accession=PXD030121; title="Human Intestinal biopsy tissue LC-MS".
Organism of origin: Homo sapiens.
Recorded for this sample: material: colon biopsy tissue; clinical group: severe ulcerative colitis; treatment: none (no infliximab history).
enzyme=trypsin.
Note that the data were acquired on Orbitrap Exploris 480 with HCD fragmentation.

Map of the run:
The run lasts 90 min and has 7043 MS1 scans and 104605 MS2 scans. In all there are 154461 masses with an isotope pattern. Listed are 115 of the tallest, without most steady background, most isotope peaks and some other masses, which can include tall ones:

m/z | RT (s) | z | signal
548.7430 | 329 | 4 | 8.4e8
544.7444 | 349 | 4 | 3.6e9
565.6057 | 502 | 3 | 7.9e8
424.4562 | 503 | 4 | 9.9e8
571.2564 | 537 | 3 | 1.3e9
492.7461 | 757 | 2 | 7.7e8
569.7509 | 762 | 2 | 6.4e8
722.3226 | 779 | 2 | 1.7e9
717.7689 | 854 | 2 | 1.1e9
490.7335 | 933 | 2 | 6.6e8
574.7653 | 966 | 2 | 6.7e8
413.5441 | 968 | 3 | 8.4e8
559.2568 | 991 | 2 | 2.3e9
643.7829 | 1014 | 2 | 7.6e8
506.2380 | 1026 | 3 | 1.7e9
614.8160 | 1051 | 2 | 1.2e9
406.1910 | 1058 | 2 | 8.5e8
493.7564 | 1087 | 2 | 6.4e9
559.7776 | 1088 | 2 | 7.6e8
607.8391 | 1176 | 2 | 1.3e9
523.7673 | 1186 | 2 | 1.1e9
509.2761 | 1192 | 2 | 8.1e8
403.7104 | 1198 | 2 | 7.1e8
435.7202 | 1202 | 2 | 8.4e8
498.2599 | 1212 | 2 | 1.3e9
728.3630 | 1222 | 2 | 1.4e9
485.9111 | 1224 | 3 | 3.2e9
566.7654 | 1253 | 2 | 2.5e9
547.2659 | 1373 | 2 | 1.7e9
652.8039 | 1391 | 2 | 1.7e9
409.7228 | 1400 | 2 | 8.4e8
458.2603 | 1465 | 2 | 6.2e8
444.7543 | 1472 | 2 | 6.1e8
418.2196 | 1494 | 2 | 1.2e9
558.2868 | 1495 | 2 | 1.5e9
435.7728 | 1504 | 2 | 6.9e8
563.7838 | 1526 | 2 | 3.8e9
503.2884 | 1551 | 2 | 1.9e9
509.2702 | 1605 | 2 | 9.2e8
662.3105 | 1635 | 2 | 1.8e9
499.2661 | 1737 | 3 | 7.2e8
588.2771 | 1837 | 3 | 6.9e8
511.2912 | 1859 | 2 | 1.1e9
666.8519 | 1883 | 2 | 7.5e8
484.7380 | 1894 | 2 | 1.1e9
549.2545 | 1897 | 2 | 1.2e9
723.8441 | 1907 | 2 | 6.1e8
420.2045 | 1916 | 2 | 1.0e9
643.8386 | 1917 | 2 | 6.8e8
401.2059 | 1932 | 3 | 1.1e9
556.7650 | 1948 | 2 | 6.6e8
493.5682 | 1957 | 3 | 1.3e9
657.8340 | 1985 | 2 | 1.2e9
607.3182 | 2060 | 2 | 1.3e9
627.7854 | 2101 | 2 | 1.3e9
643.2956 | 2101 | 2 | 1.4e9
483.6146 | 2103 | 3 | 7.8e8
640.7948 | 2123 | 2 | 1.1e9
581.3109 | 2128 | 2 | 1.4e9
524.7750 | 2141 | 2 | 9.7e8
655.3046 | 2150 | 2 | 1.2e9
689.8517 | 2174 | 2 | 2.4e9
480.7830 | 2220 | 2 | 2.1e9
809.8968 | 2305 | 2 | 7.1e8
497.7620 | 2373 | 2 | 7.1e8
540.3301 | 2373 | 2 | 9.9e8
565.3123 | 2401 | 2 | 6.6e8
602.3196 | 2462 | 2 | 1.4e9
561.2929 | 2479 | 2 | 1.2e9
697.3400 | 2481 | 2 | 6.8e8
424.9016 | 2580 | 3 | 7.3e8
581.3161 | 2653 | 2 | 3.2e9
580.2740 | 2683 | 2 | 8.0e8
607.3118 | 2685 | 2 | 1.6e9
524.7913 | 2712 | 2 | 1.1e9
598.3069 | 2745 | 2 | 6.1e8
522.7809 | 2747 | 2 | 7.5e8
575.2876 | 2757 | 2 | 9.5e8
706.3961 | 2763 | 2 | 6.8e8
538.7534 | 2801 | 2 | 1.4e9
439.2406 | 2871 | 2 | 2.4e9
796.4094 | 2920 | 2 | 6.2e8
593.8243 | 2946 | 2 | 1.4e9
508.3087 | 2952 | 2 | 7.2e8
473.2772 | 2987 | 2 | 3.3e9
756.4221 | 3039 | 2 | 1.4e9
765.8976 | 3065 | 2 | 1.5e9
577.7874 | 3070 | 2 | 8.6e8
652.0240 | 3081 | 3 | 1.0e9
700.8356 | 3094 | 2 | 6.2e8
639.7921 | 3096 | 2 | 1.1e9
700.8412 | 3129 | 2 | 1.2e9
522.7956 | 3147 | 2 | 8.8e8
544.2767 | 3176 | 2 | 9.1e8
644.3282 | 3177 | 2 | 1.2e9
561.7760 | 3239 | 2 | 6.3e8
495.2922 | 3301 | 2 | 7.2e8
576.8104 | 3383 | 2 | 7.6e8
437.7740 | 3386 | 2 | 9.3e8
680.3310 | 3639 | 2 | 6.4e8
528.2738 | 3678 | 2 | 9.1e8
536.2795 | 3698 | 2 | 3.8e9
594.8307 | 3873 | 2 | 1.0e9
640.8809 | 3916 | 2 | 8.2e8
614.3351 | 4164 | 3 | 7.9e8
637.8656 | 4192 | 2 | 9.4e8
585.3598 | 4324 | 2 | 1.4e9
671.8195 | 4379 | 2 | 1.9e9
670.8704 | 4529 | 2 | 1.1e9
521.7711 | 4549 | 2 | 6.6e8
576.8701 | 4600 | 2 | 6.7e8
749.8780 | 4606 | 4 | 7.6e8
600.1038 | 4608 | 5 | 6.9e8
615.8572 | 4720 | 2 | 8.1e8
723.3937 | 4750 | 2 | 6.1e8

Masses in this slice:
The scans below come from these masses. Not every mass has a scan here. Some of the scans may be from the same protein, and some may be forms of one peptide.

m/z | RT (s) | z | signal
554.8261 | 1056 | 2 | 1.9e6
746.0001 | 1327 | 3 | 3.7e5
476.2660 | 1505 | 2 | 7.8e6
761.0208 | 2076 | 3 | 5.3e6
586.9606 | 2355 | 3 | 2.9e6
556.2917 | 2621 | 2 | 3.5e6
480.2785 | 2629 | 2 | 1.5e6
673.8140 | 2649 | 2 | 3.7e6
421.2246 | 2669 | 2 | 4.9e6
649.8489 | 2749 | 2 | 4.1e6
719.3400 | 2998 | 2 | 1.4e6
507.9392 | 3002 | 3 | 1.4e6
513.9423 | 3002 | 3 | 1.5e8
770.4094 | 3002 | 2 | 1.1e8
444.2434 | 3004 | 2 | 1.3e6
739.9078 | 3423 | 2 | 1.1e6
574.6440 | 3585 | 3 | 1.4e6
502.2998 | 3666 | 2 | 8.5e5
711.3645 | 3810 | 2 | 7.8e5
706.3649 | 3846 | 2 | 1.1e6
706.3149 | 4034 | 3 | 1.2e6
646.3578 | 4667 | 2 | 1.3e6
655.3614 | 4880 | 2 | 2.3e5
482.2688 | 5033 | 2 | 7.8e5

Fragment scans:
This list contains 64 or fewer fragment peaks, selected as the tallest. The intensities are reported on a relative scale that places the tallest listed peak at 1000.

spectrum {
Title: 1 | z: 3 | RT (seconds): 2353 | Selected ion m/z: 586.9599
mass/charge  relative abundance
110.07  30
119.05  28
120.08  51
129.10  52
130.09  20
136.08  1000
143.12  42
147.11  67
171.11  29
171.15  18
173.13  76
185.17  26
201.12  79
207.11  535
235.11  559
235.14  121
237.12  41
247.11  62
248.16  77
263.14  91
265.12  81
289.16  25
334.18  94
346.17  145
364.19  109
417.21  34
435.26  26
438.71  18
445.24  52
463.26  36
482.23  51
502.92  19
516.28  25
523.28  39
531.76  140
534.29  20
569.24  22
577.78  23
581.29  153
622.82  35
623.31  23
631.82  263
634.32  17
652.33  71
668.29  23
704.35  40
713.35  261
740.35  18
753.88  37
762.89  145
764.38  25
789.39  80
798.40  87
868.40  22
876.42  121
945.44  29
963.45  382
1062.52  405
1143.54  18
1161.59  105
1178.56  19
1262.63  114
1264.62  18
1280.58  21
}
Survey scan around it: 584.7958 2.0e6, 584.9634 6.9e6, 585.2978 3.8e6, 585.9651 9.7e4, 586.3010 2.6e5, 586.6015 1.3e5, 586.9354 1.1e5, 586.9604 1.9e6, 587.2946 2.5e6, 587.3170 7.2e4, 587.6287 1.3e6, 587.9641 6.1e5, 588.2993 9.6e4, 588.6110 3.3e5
Peaks accounted for: 147.11 y_1, 248.16 y_2, 523.28 y_4, 652.33 y_5, 789.39 y_6, 876.42 y_7, 438.71 y_7^2, 963.45 y_8, 482.23 y_8^2, 1062.52 y_9, 531.76 y_9^2, 1161.59 y_10, 581.29 y_10^2, 1262.63 y_11, 631.82 y_11^2, 713.35 y_12^2, 762.89 y_13^2, 798.40 y_14^2, 235.11 b_2, 334.18 b_3, 129.10 y_1-H2O, 130.09 y_1-NH3, 634.32 y_5-H2O, 945.44 y_8-H2O, 622.82 y_11-H2O^2, 623.31 y_11-NH3^2, 704.35 y_12-H2O^2, 753.88 y_13-H2O^2, 207.11 a_2, 143.12 internal-AV-CO, 171.11 internal-AV, 173.13 internal-TV-CO, 201.12 internal-TV, 235.14 internal-VY-CO, 237.12 internal-YT-CO, 247.11 internal-YT-H2O, 263.14 internal-VY, 265.12 internal-YT, 346.17 internal-VYT-H2O, 364.19 internal-VYT, 463.26 internal-VYTV, 110.07 imm. H, 120.08 imm. F, 136.08 imm. Y
Likeliest peptide: YAVYTVVSSHEQFTK
Match probability: 0.99
Source protein: Integrin alpha-X (ITGAX, P20702)

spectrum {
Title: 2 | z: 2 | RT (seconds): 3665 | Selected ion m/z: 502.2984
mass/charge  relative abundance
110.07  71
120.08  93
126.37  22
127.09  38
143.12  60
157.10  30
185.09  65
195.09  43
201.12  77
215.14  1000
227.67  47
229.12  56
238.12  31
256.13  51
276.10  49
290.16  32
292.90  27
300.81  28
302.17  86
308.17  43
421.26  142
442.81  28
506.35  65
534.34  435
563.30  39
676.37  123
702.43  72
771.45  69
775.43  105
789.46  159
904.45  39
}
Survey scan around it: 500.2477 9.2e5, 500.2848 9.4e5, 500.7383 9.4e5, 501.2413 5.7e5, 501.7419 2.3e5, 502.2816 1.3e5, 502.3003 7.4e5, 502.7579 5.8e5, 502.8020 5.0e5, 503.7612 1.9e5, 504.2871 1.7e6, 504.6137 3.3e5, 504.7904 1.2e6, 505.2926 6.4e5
Peaks accounted for: 215.14 y_2, 302.17 y_3, 195.09 b_2, 308.17 b_3, 421.26 b_4, 534.34 b_5, 702.43 b_7, 789.46 b_8, 290.16 b_3-H2O, 771.45 b_8-H2O, 157.10 internal-SP-CO, 185.09 internal-SP, 238.12 internal-PAS-H2O, 256.13 internal-PAS, 110.07 imm. H
Likeliest peptide: HGLLLPASPV
Match probability: 0.99
Source protein: PPP2R1A-PPP2R2A-interacting phosphatase regulator 1 (PABIR1, Q96E09)

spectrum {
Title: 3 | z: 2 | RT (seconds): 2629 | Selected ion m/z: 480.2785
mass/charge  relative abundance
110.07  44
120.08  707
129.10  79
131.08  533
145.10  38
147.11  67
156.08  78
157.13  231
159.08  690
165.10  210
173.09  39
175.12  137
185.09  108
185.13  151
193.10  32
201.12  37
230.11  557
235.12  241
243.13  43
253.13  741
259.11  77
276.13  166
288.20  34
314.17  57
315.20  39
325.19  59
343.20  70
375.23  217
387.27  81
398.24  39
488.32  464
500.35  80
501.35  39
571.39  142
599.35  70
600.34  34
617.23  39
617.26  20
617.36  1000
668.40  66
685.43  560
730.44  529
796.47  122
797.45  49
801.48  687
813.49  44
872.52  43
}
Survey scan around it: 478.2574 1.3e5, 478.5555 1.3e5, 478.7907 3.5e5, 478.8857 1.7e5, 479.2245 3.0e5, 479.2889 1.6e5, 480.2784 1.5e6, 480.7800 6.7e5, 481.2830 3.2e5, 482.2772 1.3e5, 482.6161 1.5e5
Peaks accounted for: 175.12 y_1, 288.20 y_2, 375.23 y_3, 488.32 y_4, 617.36 y_5, 730.44 y_6, 801.48 y_7, 872.52 y_8, 159.08 b_2, 230.11 b_3, 343.20 b_4, 599.35 y_5-H2O, 325.19 b_4-H2O, 131.08 a_2, 315.20 a_4, 157.13 internal-AL-CO, 185.13 internal-AL, 201.12 internal-IS, 243.13 internal-LE, 314.17 internal-ALE
Likeliest peptide: SAALEISLR
Match probability: 0.99
Source protein: Rho GTPase-activating protein 25 (ARHGAP25, P42331)

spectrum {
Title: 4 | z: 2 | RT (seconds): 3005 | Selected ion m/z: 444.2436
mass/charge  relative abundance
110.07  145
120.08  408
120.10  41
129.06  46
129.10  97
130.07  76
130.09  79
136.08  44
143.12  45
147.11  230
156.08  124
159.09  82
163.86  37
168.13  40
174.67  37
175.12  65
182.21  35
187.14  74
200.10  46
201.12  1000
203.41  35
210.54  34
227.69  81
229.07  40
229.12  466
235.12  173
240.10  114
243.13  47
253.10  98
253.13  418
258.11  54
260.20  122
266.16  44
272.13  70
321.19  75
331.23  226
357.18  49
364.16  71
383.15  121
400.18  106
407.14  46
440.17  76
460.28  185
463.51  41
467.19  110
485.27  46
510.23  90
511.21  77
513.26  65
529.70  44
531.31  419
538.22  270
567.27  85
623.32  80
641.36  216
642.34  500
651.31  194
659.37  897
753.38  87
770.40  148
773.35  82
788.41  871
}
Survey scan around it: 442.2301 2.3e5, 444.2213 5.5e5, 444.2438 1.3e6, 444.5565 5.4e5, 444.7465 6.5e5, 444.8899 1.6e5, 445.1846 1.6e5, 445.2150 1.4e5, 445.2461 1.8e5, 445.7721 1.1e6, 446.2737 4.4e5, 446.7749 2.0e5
Peaks accounted for: 147.11 y_1, 260.20 y_2, 331.23 y_3, 460.28 y_4, 531.31 y_5, 266.16 y_5^2, 659.37 y_6, 788.41 y_7, 229.12 b_2, 357.18 b_3, 129.10 y_1-H2O, 130.09 y_1-NH3, 641.36 y_6-H2O, 642.34 y_6-NH3, 321.19 y_6-H2O^2, 770.40 y_7-H2O, 201.12 a_2, 200.10 internal-QA, 240.10 internal-EQ-H2O, 258.11 internal-EQ, 272.13 internal-AEA, 400.18 internal-QAEA
Likeliest peptide: VEQAEALK
Match probability: 0.99
Source protein: Peroxiredoxin-5, mitochondrial (PRDX5, P30044)

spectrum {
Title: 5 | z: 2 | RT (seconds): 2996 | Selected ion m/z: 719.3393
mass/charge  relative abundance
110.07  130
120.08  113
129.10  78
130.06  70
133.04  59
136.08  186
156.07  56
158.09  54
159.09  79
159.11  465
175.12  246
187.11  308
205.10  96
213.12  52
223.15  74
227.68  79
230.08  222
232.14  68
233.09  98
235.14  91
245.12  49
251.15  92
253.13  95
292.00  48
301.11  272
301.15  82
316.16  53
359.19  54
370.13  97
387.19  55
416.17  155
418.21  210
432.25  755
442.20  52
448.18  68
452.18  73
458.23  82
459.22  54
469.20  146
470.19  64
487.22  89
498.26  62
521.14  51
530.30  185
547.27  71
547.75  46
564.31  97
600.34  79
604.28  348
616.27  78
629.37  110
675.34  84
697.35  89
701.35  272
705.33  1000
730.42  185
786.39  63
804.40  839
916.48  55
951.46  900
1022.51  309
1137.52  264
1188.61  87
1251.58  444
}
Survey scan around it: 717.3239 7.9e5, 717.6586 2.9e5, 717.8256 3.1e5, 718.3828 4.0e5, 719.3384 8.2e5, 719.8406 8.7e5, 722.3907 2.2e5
Peaks accounted for: 175.12 y_1, 232.14 y_2, 418.21 y_3, 547.27 y_4, 604.28 y_5, 705.33 y_6, 804.40 y_7, 951.46 y_8, 1022.51 y_9, 1137.52 y_10, 1251.58 y_11, 187.11 b_2, 301.15 b_3, 416.17 b_4, 487.22 b_5, 158.09 y_1-NH3, 786.39 y_7-H2O, 469.20 b_5-H2O, 470.19 b_5-NH3, 616.27 b_6-H2O, 159.11 a_2, 459.22 a_5, 230.08 internal-ND, 301.11 internal-NDA, 387.19 internal-VTGE, 448.18 internal-NDAF, 120.08 imm. F, 159.09 imm. W
Likeliest peptide: SVNDAFVTGEWGR
Match probability: 0.99
Source protein: Peroxiredoxin-5, mitochondrial (PRDX5, P30044)

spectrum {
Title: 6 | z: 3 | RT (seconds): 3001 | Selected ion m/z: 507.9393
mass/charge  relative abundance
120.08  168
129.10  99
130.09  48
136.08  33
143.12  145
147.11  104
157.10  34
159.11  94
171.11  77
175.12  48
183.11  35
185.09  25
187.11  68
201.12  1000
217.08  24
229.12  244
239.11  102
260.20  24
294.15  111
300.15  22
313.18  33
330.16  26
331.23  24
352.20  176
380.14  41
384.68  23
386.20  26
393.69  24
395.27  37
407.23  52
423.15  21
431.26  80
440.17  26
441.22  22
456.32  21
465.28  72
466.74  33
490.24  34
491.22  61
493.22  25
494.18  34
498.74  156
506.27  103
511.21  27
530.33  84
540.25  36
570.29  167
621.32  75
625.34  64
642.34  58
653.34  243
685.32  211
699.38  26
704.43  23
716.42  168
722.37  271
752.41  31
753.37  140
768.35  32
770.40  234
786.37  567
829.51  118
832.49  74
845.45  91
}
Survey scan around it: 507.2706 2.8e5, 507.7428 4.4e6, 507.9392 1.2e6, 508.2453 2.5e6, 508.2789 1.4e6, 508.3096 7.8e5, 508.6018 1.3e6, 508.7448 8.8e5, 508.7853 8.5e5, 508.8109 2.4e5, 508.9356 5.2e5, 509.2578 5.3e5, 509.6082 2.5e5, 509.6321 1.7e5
Against scan 4, the neutral mass is about 634.32 Da heavier. The two peak together, so the shorter may have broken off the longer in the ion source. Shared peaks include scan 4's y_1, y_2 and y_3.
Peaks accounted for: 147.11 y_1, 260.20 y_2, 331.23 y_3, 770.40 y_7, 239.11 b_2, 352.20 b_3, 506.27 b_5, 653.34 b_6, 129.10 y_1-H2O, 130.09 y_1-NH3, 753.37 y_7-NH3, 625.34 a_6, 440.17 internal-EQAE(-18.01), 120.08 imm. F
Likeliest peptide: THLPGFVEQAE(-18.01)ALK
Match probability: 0.55
Alternative assignments: THLPGFVE(-18.01)QAEALK, probability 0.30
Source protein: Peroxiredoxin-5, mitochondrial (PRDX5, P30044)

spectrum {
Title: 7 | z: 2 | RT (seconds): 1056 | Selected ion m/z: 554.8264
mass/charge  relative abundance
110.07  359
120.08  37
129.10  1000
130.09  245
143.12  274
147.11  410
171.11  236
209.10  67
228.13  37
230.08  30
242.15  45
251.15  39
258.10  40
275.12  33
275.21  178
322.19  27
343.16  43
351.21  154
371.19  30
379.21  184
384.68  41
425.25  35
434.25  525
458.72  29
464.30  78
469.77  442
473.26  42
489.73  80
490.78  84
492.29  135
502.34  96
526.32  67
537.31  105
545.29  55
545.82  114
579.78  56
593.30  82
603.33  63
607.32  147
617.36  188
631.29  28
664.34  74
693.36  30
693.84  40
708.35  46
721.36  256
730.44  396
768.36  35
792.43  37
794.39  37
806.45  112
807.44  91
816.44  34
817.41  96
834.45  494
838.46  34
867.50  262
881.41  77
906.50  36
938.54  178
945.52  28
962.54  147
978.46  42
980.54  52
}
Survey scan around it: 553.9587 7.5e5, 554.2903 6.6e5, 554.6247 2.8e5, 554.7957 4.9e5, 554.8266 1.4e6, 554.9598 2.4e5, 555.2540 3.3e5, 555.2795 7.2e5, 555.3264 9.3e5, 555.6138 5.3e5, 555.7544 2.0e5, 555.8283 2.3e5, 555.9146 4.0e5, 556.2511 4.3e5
Peaks accounted for: 147.11 y_1, 275.21 y_2, 502.34 y_5, 980.54 y_9, 490.78 y_9^2, 607.32 b_5, 664.34 b_6, 721.36 b_7, 834.45 b_8, 962.54 b_9, 129.10 y_1-H2O, 130.09 y_1-NH3, 816.44 b_8-H2O, 817.41 b_8-NH3, 945.52 b_9-NH3, 473.26 b_9-NH3^2, 806.45 a_8, 545.82 p-H2O^2
Likeliest peptide: KLMAYGGLKK
Match probability: 0.15
Alternative assignments: KLMAYGGKLK, probability 0.10

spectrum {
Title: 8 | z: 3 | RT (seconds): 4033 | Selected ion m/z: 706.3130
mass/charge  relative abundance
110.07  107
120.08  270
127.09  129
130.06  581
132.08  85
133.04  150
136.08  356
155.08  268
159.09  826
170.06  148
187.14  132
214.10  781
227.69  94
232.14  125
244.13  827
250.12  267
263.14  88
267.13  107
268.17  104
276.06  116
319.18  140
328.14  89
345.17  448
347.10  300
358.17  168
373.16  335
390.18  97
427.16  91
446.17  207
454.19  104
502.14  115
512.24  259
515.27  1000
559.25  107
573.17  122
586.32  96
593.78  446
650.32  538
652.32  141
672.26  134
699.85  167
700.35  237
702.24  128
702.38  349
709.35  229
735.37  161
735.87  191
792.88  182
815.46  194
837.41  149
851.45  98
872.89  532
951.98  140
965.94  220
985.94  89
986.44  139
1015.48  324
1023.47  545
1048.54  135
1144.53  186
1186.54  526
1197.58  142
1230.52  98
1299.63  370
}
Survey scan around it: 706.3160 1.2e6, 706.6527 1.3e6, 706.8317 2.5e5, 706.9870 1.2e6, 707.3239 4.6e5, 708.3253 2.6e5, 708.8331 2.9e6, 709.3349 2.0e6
Peaks accounted for: 232.14 y_2, 515.27 y_4, 652.32 y_5, 709.35 y_6, 837.41 y_7, 1023.47 y_9, 512.24 y_9^2, 1186.54 y_10, 593.78 y_10^2, 1299.63 y_11, 650.32 y_11^2, 699.85 y_12^2, 735.37 y_13^2, 792.88 y_14^2, 872.89 y_15^2, 965.94 y_16^2, 373.16 b_2, 345.17 a_2, 276.06 internal-C(+57.02)D, 347.10 internal-C(+57.02)DA, 446.17 internal-C(+57.02)DAV, 110.07 imm. H, 133.04 imm. C(cam), 136.08 imm. Y, 159.09 imm. W, 700.35 y_12^2 iso1, 735.87 y_13^2 iso1
Likeliest peptide: WWC(+57.02)DAVLYGEQGHPWGR
Match probability: 0.90
Source protein: Integrin alpha-X (ITGAX, P20702)

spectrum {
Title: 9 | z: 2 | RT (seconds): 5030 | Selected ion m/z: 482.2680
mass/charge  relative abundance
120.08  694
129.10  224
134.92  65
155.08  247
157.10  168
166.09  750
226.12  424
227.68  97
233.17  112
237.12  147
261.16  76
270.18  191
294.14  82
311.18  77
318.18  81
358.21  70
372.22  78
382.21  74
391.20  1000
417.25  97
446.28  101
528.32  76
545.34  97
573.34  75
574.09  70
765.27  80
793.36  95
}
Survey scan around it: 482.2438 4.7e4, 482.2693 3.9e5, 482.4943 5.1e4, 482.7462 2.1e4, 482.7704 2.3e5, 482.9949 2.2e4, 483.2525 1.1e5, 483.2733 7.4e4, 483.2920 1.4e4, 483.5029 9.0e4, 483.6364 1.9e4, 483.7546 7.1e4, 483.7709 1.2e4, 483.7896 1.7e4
Peaks accounted for: 166.09 y_1, 237.12 y_2, 294.14 y_3, 391.20 y_4, 157.10 b_2, 270.18 b_3, 417.25 b_4, 573.34 b_6, 129.10 a_2, 155.08 internal-PG, 226.12 internal-PGA, 233.17 internal-LF-CO, 261.16 internal-LF, 318.18 internal-LFG, 120.08 imm. F
Likeliest peptide: GVLFGVPGAF
Match probability: 0.99
Source protein: Peroxiredoxin-5, mitochondrial (PRDX5, P30044)

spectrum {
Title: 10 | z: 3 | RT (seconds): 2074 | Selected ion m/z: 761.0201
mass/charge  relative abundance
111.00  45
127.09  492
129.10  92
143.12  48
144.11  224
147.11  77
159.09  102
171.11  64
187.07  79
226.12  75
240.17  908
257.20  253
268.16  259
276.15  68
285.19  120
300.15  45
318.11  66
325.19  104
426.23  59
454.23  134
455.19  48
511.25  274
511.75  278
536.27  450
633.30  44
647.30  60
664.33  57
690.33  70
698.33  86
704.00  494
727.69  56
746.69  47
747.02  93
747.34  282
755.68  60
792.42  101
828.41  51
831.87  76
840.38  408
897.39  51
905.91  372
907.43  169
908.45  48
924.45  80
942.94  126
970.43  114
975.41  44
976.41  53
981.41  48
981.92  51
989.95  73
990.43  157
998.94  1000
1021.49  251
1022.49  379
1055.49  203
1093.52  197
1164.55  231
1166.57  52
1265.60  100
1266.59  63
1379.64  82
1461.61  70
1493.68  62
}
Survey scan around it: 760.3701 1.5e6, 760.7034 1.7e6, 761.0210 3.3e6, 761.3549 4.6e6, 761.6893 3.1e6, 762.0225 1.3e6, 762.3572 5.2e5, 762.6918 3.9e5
Peaks accounted for: 147.11 y_1, 1093.52 y_9, 1164.55 y_10, 840.38 y_15^2, 129.10 y_1-H2O, 976.41 y_8-H2O, 831.87 b_15-H2O^2
Likeliest peptide: KEC(+57.02)LAC(+57.02)RGAAAVFDMSYFGK
Match probability: 0.60
Source protein: Sarcosine dehydrogenase, mitochondrial (SARDH, Q9UL12), if the peptide is right

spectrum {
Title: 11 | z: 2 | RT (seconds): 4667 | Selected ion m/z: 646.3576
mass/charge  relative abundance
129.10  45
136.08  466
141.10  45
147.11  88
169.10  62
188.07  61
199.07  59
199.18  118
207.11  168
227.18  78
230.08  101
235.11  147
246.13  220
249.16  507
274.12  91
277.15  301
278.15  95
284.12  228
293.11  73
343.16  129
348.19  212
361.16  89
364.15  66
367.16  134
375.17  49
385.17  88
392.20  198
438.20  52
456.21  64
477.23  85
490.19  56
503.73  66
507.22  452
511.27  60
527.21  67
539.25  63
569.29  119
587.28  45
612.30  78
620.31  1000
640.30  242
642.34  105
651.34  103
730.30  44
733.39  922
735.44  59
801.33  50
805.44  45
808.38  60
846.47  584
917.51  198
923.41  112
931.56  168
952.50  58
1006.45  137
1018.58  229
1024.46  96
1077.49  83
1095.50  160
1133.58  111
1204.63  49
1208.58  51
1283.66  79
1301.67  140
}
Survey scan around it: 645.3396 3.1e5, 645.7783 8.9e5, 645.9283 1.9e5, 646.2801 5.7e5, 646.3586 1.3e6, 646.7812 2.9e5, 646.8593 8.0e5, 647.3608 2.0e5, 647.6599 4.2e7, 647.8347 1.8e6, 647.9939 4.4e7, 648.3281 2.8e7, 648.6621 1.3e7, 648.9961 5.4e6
Peaks accounted for: 147.11 y_1, 735.44 y_6, 931.56 y_8, 274.12 b_2, 361.16 b_3, 129.10 y_1-H2O, 246.13 a_2
Likeliest peptide: C(+57.02)LSPVSFLQLK
Match probability: 0.90
Source protein: Calcium homeostasis modulator protein 6 (CALHM6, Q5R3K3)

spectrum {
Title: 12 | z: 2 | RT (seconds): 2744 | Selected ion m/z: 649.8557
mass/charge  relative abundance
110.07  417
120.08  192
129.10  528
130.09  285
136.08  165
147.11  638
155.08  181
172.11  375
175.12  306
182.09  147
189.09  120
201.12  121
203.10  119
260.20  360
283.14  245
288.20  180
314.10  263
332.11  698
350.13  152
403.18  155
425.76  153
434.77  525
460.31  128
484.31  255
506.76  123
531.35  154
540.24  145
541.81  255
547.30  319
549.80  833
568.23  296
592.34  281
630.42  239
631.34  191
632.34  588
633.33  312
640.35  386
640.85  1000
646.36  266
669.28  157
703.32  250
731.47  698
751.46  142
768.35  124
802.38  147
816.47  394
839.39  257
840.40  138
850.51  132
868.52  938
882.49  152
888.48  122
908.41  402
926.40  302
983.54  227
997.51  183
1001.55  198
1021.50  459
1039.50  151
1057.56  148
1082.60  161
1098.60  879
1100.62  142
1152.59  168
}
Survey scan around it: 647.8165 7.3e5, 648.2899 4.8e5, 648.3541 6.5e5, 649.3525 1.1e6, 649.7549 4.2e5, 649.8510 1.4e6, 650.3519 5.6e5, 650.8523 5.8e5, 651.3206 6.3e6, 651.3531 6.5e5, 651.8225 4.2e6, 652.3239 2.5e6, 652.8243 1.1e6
Peaks accounted for: 147.11 y_1, 260.20 y_2, 460.31 y_4, 531.35 y_5, 630.42 y_6, 731.47 y_7, 868.52 y_8, 434.77 y_8^2, 484.31 y_9^2, 1082.60 y_10, 541.81 y_10^2, 592.34 y_11^2, 332.11 b_3, 568.23 b_5, 669.28 b_6, 768.35 b_7, 839.39 b_8, 926.40 b_9, 1039.50 b_10, 1152.59 b_11, 129.10 y_1-H2O, 130.09 y_1-NH3, 850.51 y_8-H2O, 425.76 y_8-H2O^2, 314.10 b_3-H2O, 908.41 b_9-H2O, 1021.50 b_10-H2O, 189.09 a_2, 540.24 a_5, 640.85 p-H2O^2, 201.12 internal-TV, 110.07 imm. H
Likeliest peptide: DTDVHTVASLLK
Match probability: 0.90
Source protein: Rho GTPase-activating protein 25 (ARHGAP25, P42331)

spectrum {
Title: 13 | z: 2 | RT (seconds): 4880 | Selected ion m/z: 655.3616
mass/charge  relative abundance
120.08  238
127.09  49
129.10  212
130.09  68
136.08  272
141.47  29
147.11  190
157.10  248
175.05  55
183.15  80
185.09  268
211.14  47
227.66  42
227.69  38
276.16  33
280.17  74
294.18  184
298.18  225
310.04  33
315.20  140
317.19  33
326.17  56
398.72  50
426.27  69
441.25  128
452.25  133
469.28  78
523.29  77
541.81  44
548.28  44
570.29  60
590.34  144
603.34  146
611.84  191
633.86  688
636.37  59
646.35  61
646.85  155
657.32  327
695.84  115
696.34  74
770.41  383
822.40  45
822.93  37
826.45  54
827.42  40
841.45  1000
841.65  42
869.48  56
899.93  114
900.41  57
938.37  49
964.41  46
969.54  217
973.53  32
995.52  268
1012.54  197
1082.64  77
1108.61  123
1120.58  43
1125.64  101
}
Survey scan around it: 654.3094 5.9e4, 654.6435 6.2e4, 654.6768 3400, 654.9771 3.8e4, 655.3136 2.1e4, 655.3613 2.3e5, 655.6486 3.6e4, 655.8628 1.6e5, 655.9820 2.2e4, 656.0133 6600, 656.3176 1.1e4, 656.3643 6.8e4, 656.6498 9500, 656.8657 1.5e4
Peaks accounted for: 147.11 y_1, 294.18 y_2, 441.25 y_3, 570.29 y_4, 657.32 y_5, 770.41 y_6, 841.45 y_7, 1012.54 y_8, 1125.64 y_9, 611.84 y_10^2, 185.09 b_2, 298.18 b_3, 469.28 b_4, 869.48 b_8, 129.10 y_1-H2O, 130.09 y_1-NH3, 995.52 y_8-NH3, 1108.61 y_9-NH3, 603.34 y_10-NH3^2, 280.17 b_3-H2O, 452.25 b_4-NH3, 523.29 b_5-NH3, 636.37 b_6-NH3, 157.10 a_2, 646.35 p-H2O^2, 646.85 p-NH3^2, 183.15 internal-PL-CO, 211.14 internal-PL, 120.08 imm. F
Likeliest peptide: SPLK(+43.01)ALSEFFK
Match probability: 0.90
Source protein: Isoform 8 of Filamin-B (FLNB, O75369-8)

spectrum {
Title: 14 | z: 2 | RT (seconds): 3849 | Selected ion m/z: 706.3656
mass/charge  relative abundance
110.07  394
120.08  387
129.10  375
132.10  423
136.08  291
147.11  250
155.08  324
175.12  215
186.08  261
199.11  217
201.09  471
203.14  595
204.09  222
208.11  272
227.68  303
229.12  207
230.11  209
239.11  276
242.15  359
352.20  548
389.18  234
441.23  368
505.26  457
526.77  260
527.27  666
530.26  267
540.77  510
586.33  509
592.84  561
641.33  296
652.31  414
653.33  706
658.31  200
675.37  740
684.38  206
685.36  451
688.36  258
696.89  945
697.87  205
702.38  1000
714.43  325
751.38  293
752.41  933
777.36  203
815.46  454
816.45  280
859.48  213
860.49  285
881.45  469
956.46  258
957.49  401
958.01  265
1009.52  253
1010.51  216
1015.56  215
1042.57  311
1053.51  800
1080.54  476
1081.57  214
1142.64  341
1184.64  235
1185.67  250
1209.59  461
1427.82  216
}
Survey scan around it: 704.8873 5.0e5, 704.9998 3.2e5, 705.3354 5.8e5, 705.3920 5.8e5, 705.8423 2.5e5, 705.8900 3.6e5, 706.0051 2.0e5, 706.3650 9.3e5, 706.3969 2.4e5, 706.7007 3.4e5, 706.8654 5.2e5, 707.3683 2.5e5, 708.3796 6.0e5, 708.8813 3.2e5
Peaks accounted for: 132.10 y_1, 203.14 y_2, 239.11 b_2, 352.20 b_3, 653.33 b_6, 752.41 b_7, 881.45 b_8, 441.23 b_8^2, 1009.52 b_9, 505.26 b_9^2, 1080.54 b_10, 540.77 b_10^2, 1209.59 b_11, 530.26 internal-PGFVE, 110.07 imm. H, 120.08 imm. F
Likeliest peptide: THLPGFVEQAEAL
Match probability: 0.99
Source protein: Peroxiredoxin-5, mitochondrial (PRDX5, P30044)

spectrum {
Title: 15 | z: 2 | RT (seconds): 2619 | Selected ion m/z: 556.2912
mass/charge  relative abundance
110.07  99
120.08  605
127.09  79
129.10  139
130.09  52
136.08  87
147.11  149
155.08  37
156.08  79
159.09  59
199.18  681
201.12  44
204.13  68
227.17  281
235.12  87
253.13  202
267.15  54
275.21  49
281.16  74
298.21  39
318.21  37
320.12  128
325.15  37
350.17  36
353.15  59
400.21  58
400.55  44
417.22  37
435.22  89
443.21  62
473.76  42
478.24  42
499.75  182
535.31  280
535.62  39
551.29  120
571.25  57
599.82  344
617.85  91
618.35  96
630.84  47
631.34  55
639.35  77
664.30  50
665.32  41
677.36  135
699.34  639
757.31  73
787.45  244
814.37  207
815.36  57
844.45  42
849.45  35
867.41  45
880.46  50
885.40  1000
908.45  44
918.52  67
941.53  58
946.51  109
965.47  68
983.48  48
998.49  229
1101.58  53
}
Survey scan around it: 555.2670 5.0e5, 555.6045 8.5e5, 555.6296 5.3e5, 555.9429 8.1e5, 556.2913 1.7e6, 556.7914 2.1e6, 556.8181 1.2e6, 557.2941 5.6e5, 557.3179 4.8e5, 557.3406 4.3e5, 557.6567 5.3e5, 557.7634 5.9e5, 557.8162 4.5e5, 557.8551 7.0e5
Peaks accounted for: 147.11 y_1, 204.13 y_2, 677.36 y_7, 814.37 y_8, 885.40 y_9, 443.21 y_9^2, 998.49 y_10, 499.75 y_10^2, 227.17 b_2, 298.21 b_3, 435.22 b_4, 908.45 b_9, 965.47 b_10, 129.10 y_1-H2O, 130.09 y_1-NH3, 199.18 a_2, 120.08 imm. F
Likeliest peptide: LLADPTGAFGK + a sodium ion in place of a proton (+21.982 Da) (site open)
Match probability: 0.90
Source protein: Peroxiredoxin-5, mitochondrial (PRDX5, P30044)

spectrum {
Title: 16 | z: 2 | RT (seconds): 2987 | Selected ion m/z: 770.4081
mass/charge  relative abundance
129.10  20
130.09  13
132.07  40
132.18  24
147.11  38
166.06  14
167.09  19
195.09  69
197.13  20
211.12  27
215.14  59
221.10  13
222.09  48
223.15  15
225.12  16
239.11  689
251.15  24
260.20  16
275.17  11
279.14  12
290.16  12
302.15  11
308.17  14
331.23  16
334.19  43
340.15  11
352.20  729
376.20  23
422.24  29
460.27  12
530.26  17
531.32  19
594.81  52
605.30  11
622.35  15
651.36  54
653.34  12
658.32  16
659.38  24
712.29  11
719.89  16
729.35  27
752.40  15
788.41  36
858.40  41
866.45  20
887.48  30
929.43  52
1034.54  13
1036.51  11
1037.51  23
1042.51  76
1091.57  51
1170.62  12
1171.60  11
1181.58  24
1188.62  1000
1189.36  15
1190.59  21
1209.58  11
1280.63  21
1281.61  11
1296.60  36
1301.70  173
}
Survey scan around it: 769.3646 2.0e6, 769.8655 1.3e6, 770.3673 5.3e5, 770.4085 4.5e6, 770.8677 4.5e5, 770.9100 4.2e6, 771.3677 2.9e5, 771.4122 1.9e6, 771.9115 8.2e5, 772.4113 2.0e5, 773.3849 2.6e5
Relative to scan 14, this peptide measures about 128.09 Da heavier. The peaks in common include that scan's b_2, b_3, b_6, b_7 and b_11. Moved by the same mass: scan 14's y_2 to 331.23 (y_3 here).
Peaks accounted for: 147.11 y_1, 260.20 y_2, 331.23 y_3, 460.27 y_4, 531.32 y_5, 659.38 y_6, 788.41 y_7, 887.48 y_8, 1034.54 y_9, 1091.57 y_10, 1188.62 y_11, 594.81 y_11^2, 1301.70 y_12, 651.36 y_12^2, 719.89 y_13^2, 239.11 b_2, 352.20 b_3, 653.34 b_6, 752.40 b_7, 1209.58 b_11, 605.30 b_11^2, 1280.63 b_12, 129.10 y_1-H2O, 130.09 y_1-NH3, 1170.62 y_11-H2O, 1171.60 y_11-NH3, 221.10 b_2-H2O, 334.19 b_3-H2O, 211.12 a_2, 223.15 internal-HL-CO, 251.15 internal-HL, 302.15 internal-PGF, 530.26 internal-PGFVE, 658.32 internal-PGFVEQ
Likeliest peptide: THLPGFVEQAEALK
Match probability: 0.99
Source protein: Peroxiredoxin-5, mitochondrial (PRDX5, P30044)

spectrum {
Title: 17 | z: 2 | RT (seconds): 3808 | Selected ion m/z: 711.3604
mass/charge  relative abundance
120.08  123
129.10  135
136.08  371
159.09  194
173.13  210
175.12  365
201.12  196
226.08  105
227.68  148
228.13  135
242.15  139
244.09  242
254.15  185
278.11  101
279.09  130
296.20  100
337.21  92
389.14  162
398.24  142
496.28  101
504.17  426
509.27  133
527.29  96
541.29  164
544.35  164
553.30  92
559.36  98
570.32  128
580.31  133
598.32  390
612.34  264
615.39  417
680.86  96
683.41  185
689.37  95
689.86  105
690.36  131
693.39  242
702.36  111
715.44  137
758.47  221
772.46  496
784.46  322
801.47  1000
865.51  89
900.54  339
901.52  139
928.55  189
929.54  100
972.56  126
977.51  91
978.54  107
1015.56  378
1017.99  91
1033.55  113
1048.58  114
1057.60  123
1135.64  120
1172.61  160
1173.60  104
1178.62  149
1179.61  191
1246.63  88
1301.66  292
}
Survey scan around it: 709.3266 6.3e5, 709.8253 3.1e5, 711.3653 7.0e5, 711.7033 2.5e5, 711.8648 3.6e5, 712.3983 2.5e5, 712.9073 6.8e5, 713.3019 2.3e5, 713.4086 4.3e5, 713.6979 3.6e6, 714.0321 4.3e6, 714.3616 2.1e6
Peaks accounted for: 175.12 y_1, 544.35 y_4, 615.39 y_5, 801.47 y_6, 900.54 y_7, 1015.56 y_8, 1178.62 y_9, 244.09 b_2, 226.08 b_2-H2O, 389.14 b_3-H2O, 504.17 b_4-H2O, 702.36 p-H2O^2, 136.08 imm. Y, 159.09 imm. W, 1179.61 y_9 iso1
Likeliest peptide: ENYDVWAK(+43.01)VVR
Match probability: 0.90
Source protein: Rho GTPase-activating protein 25 (ARHGAP25, P42331)

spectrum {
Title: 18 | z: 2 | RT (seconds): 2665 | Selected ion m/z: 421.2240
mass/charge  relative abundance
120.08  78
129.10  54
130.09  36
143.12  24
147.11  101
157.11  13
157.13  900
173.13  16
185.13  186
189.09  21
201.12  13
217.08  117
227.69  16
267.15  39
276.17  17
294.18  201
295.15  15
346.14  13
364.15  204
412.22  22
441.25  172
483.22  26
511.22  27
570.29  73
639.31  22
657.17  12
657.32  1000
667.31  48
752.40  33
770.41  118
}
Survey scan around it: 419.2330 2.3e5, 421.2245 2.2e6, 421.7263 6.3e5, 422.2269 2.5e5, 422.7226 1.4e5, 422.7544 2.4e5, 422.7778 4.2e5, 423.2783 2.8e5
Against scan 13, the neutral mass is about 468.28 Da lighter. Recurring here: that scan's y_1, y_2, y_3, y_4, y_5 and y_6.
Peaks accounted for: 147.11 y_1, 294.18 y_2, 441.25 y_3, 570.29 y_4, 657.32 y_5, 770.41 y_6, 185.13 b_2, 129.10 y_1-H2O, 130.09 y_1-NH3, 276.17 y_2-H2O, 639.31 y_5-H2O, 752.40 y_6-H2O, 157.13 a_2, 412.22 p-H2O^2, 173.13 internal-LS-CO, 189.09 internal-SE-CO, 201.12 internal-LS, 217.08 internal-SE, 267.15 internal-FF-CO, 295.15 internal-FF, 346.14 internal-SEF-H2O, 364.15 internal-SEF, 511.22 internal-SEFF, 120.08 imm. F
Likeliest peptide: ALSEFFK
Match probability: 0.99
Source protein: Isoform 8 of Filamin-B (FLNB, O75369-8)

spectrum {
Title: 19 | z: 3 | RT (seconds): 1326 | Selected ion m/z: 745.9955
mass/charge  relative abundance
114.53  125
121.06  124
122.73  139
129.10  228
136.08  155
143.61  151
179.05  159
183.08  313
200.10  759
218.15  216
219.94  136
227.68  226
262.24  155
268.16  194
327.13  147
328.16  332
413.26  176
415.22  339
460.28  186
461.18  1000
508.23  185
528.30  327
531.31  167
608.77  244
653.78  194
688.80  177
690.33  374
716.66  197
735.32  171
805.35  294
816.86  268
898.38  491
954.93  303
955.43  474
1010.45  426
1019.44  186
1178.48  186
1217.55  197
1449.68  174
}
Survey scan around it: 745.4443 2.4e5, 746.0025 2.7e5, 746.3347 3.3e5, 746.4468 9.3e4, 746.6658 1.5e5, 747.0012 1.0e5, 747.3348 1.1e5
Peaks accounted for: 179.05 y_1, 461.18 y_4, 690.33 y_6, 805.35 y_7, 1178.48 y_10, 653.78 y_11^2, 735.32 y_12^2, 816.86 y_13^2, 898.38 y_14^2, 954.93 y_15^2, 200.10 b_2, 328.16 b_3, 1010.45 y_16-NH3^2, 183.08 b_2-NH3, 136.08 imm. Y, 955.43 y_15^2 iso1
Likeliest peptide: AQQLYYYKDEEDTKPQGC(+57.02)
Match probability: 0.99
Source protein: Rho GTPase-activating protein 25 (ARHGAP25, P42331)

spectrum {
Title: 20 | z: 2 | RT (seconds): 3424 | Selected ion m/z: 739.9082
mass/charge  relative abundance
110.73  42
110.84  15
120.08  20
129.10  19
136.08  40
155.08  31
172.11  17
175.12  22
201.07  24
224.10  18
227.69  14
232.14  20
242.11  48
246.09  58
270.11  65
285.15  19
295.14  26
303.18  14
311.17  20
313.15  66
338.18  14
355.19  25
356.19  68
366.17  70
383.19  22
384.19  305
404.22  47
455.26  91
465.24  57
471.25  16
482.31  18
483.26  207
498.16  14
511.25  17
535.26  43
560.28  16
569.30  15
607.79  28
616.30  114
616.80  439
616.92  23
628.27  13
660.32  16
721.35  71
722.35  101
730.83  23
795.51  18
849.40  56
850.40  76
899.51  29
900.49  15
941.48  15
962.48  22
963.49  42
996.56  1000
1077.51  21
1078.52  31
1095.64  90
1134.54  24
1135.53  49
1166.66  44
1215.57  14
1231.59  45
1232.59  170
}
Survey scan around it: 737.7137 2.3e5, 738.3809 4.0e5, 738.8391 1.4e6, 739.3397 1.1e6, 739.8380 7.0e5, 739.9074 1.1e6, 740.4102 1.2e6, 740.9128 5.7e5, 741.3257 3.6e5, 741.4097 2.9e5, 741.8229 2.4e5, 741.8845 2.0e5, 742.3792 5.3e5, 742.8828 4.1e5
Peaks accounted for: 175.12 y_1, 482.31 y_4, 899.51 y_9, 996.56 y_10, 1095.64 y_11, 1166.66 y_12, 155.08 b_2, 242.11 b_3, 313.15 b_4, 384.19 b_5, 483.26 b_6, 224.10 b_3-H2O, 295.14 b_4-H2O, 366.17 b_5-H2O, 465.24 b_6-H2O, 285.15 a_4, 356.19 a_5, 455.26 a_6, 120.08 imm. F
Likeliest peptide: PGSAAVPGAAFAPIPR
Match probability: 0.99
Source protein: Isoform 2 of Synaptopodin (SYNPO, Q8N3V7-2)

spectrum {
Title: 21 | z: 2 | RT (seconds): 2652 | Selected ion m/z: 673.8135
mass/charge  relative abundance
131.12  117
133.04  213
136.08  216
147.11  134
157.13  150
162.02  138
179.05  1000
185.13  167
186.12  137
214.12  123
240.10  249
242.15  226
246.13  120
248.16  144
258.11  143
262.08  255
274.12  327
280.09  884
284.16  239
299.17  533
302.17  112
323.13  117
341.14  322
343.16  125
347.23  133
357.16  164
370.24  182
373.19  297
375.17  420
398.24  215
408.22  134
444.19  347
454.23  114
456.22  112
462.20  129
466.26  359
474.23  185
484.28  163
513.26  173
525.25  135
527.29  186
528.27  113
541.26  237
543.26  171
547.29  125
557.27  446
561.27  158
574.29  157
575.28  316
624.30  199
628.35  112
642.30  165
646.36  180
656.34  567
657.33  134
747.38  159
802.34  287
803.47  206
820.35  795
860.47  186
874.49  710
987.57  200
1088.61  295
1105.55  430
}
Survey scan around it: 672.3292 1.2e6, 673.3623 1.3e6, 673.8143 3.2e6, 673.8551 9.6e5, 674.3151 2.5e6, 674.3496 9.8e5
Peaks accounted for: 179.05 y_1, 280.09 y_2, 820.35 y_8, 185.13 b_2, 299.17 b_3, 398.24 b_4, 262.08 y_2-H2O, 375.17 y_3-H2O, 802.34 y_8-H2O, 157.13 a_2, 370.24 a_4, 343.16 internal-NVE, 541.26 internal-PDGTGL, 133.04 imm. C(cam)
Likeliest peptide: ALNVEPDGTGLTC(+57.02)
Match probability: 0.99
Source protein: Peroxiredoxin-5, mitochondrial (PRDX5, P30044)

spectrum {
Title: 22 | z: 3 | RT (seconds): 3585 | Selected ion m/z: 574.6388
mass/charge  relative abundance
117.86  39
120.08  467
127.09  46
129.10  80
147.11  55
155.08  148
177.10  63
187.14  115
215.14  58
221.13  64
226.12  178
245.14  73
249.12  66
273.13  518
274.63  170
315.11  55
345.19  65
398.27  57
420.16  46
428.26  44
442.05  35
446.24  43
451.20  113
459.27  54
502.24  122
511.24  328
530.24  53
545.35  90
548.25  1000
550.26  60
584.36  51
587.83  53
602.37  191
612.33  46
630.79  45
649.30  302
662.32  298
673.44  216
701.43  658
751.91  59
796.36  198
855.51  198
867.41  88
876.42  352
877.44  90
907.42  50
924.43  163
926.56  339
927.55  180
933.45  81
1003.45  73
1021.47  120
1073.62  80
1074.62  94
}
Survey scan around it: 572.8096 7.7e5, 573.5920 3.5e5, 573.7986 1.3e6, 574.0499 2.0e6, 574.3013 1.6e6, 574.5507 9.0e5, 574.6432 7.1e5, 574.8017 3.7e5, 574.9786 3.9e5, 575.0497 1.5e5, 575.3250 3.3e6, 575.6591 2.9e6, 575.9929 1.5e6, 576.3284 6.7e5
Peaks accounted for: 147.11 y_1, 451.20 y_4, 548.25 y_5, 274.63 y_5^2, 649.30 y_6, 796.36 y_7, 867.41 y_8, 924.43 y_9, 1021.47 y_10, 511.24 y_10^2, 398.27 b_4, 545.35 b_5, 602.37 b_6, 701.43 b_7, 855.51 b_9, 428.26 b_9^2, 926.56 b_10, 1073.62 b_11, 587.83 b_12^2, 129.10 y_1-H2O, 530.24 y_5-H2O, 1003.45 y_10-H2O, 502.24 y_10-H2O^2, 584.36 b_6-H2O, 673.44 a_7, 127.09 internal-PG-CO, 155.08 internal-PG, 221.13 internal-FT-CO, 226.12 internal-PGA, 249.12 internal-FT, 315.11 internal-PGC(+57.02), 120.08 imm. F, 1074.62 b_11 iso1
Likeliest peptide: KGVLFGVPGAFTPGC(+57.02)SK
Match probability: 0.99
Source protein: Peroxiredoxin-5, mitochondrial (PRDX5, P30044)

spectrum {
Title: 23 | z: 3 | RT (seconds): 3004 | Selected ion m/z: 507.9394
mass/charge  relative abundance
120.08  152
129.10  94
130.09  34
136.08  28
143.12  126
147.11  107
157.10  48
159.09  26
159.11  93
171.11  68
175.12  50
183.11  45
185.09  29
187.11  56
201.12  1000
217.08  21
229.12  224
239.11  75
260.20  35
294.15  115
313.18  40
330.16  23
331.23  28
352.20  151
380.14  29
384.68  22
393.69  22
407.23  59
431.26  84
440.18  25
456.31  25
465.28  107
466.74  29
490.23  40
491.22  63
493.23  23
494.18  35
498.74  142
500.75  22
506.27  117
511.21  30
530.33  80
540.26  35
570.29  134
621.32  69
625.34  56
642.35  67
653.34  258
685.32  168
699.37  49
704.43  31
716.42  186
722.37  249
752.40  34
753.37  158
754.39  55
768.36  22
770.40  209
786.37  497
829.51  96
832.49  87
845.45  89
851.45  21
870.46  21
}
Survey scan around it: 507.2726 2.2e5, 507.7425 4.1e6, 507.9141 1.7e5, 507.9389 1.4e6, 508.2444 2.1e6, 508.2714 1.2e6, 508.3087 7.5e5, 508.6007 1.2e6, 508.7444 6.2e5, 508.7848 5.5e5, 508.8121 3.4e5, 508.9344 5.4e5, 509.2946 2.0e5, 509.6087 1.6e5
Peaks accounted for: 147.11 y_1, 260.20 y_2, 331.23 y_3, 770.40 y_7, 642.35 y_12^2, 239.11 b_2, 352.20 b_3, 506.27 b_5, 653.34 b_6, 752.40 b_7, 129.10 y_1-H2O, 130.09 y_1-NH3, 753.37 y_7-NH3, 851.45 y_8-H2O, 625.34 a_6, 440.18 internal-EQAE(-18.01), 120.08 imm. F
Likeliest peptide: THLPGFVEQAE(-18.01)ALK
Match probability: 0.45
Alternative assignments: THLPGFVE(-18.01)QAEALK, probability 0.45
Source protein: Peroxiredoxin-5, mitochondrial (PRDX5, P30044)

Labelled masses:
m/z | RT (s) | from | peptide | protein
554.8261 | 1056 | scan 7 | KLMAYGGLKK (only a guess) | -
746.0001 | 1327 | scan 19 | AQQLYYYKDEEDTKPQGC(+57.02) | ARHGAP25
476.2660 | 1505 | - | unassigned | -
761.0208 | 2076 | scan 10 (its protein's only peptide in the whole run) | KEC(+57.02)LAC(+57.02)RGAAAVFDMSYFGK (uncertain) | SARDH, if the peptide is right (rests on one peptide)
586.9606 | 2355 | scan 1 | YAVYTVVSSHEQFTK | ITGAX
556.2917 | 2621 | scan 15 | LLADPTGAFGK with a sodium ion in place of a proton (+21.982 Da) (unlocalised) | PRDX5
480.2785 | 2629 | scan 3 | SAALEISLR | ARHGAP25
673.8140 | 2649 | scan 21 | ALNVEPDGTGLTC(+57.02) | PRDX5
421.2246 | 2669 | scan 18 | ALSEFFK | FLNB
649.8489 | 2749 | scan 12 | DTDVHTVASLLK | ARHGAP25
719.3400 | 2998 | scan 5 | SVNDAFVTGEWGR | PRDX5
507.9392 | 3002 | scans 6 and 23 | THLPGFVEQAE(-18.01)ALK (site uncertain) | PRDX5
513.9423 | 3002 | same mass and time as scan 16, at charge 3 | THLPGFVEQAEALK | PRDX5
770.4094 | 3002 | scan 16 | THLPGFVEQAEALK | PRDX5
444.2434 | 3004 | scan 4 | VEQAEALK | PRDX5
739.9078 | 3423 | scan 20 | PGSAAVPGAAFAPIPR | SYNPO
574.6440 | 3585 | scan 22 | KGVLFGVPGAFTPGC(+57.02)SK | PRDX5
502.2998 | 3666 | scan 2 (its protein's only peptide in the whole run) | HGLLLPASPV | PABIR1 (rests on one peptide)
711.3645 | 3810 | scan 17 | ENYDVWAK(+43.01)VVR | ARHGAP25
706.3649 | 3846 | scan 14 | THLPGFVEQAEAL | PRDX5
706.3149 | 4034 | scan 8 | WWC(+57.02)DAVLYGEQGHPWGR | ITGAX
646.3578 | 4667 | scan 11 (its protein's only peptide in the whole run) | C(+57.02)LSPVSFLQLK | CALHM6 (rests on one peptide)
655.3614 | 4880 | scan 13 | SPLK(+43.01)ALSEFFK | FLNB
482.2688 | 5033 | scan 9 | GVLFGVPGAF | PRDX5

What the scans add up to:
- Scans 1 and 8: 2 peptides of Integrin alpha-X (ITGAX, P20702). These scans cover residues 504-520 and 922-936 of its 1163 residues.
- Scans 3, 12, 17 and 19: 4 peptides of Rho GTPase-activating protein 25 (ARHGAP25, P42331). These scans cover residues 72-89, 225-236, 581-591 and 603-611 of its 645 residues.
- Scans 4, 5, 6, 9, 14, 15, 16, 21, 22 and 23: 8 peptides of Peroxiredoxin-5, mitochondrial (PRDX5, P30044). These scans cover residues 86-116, 127-139, 149-159 and 192-204 of its 214 residues.
- Scans 13 and 18: 2 peptides of Isoform 8 of Filamin-B (FLNB, O75369-8). These scans cover residues 1474-1484 of its 2633 residues.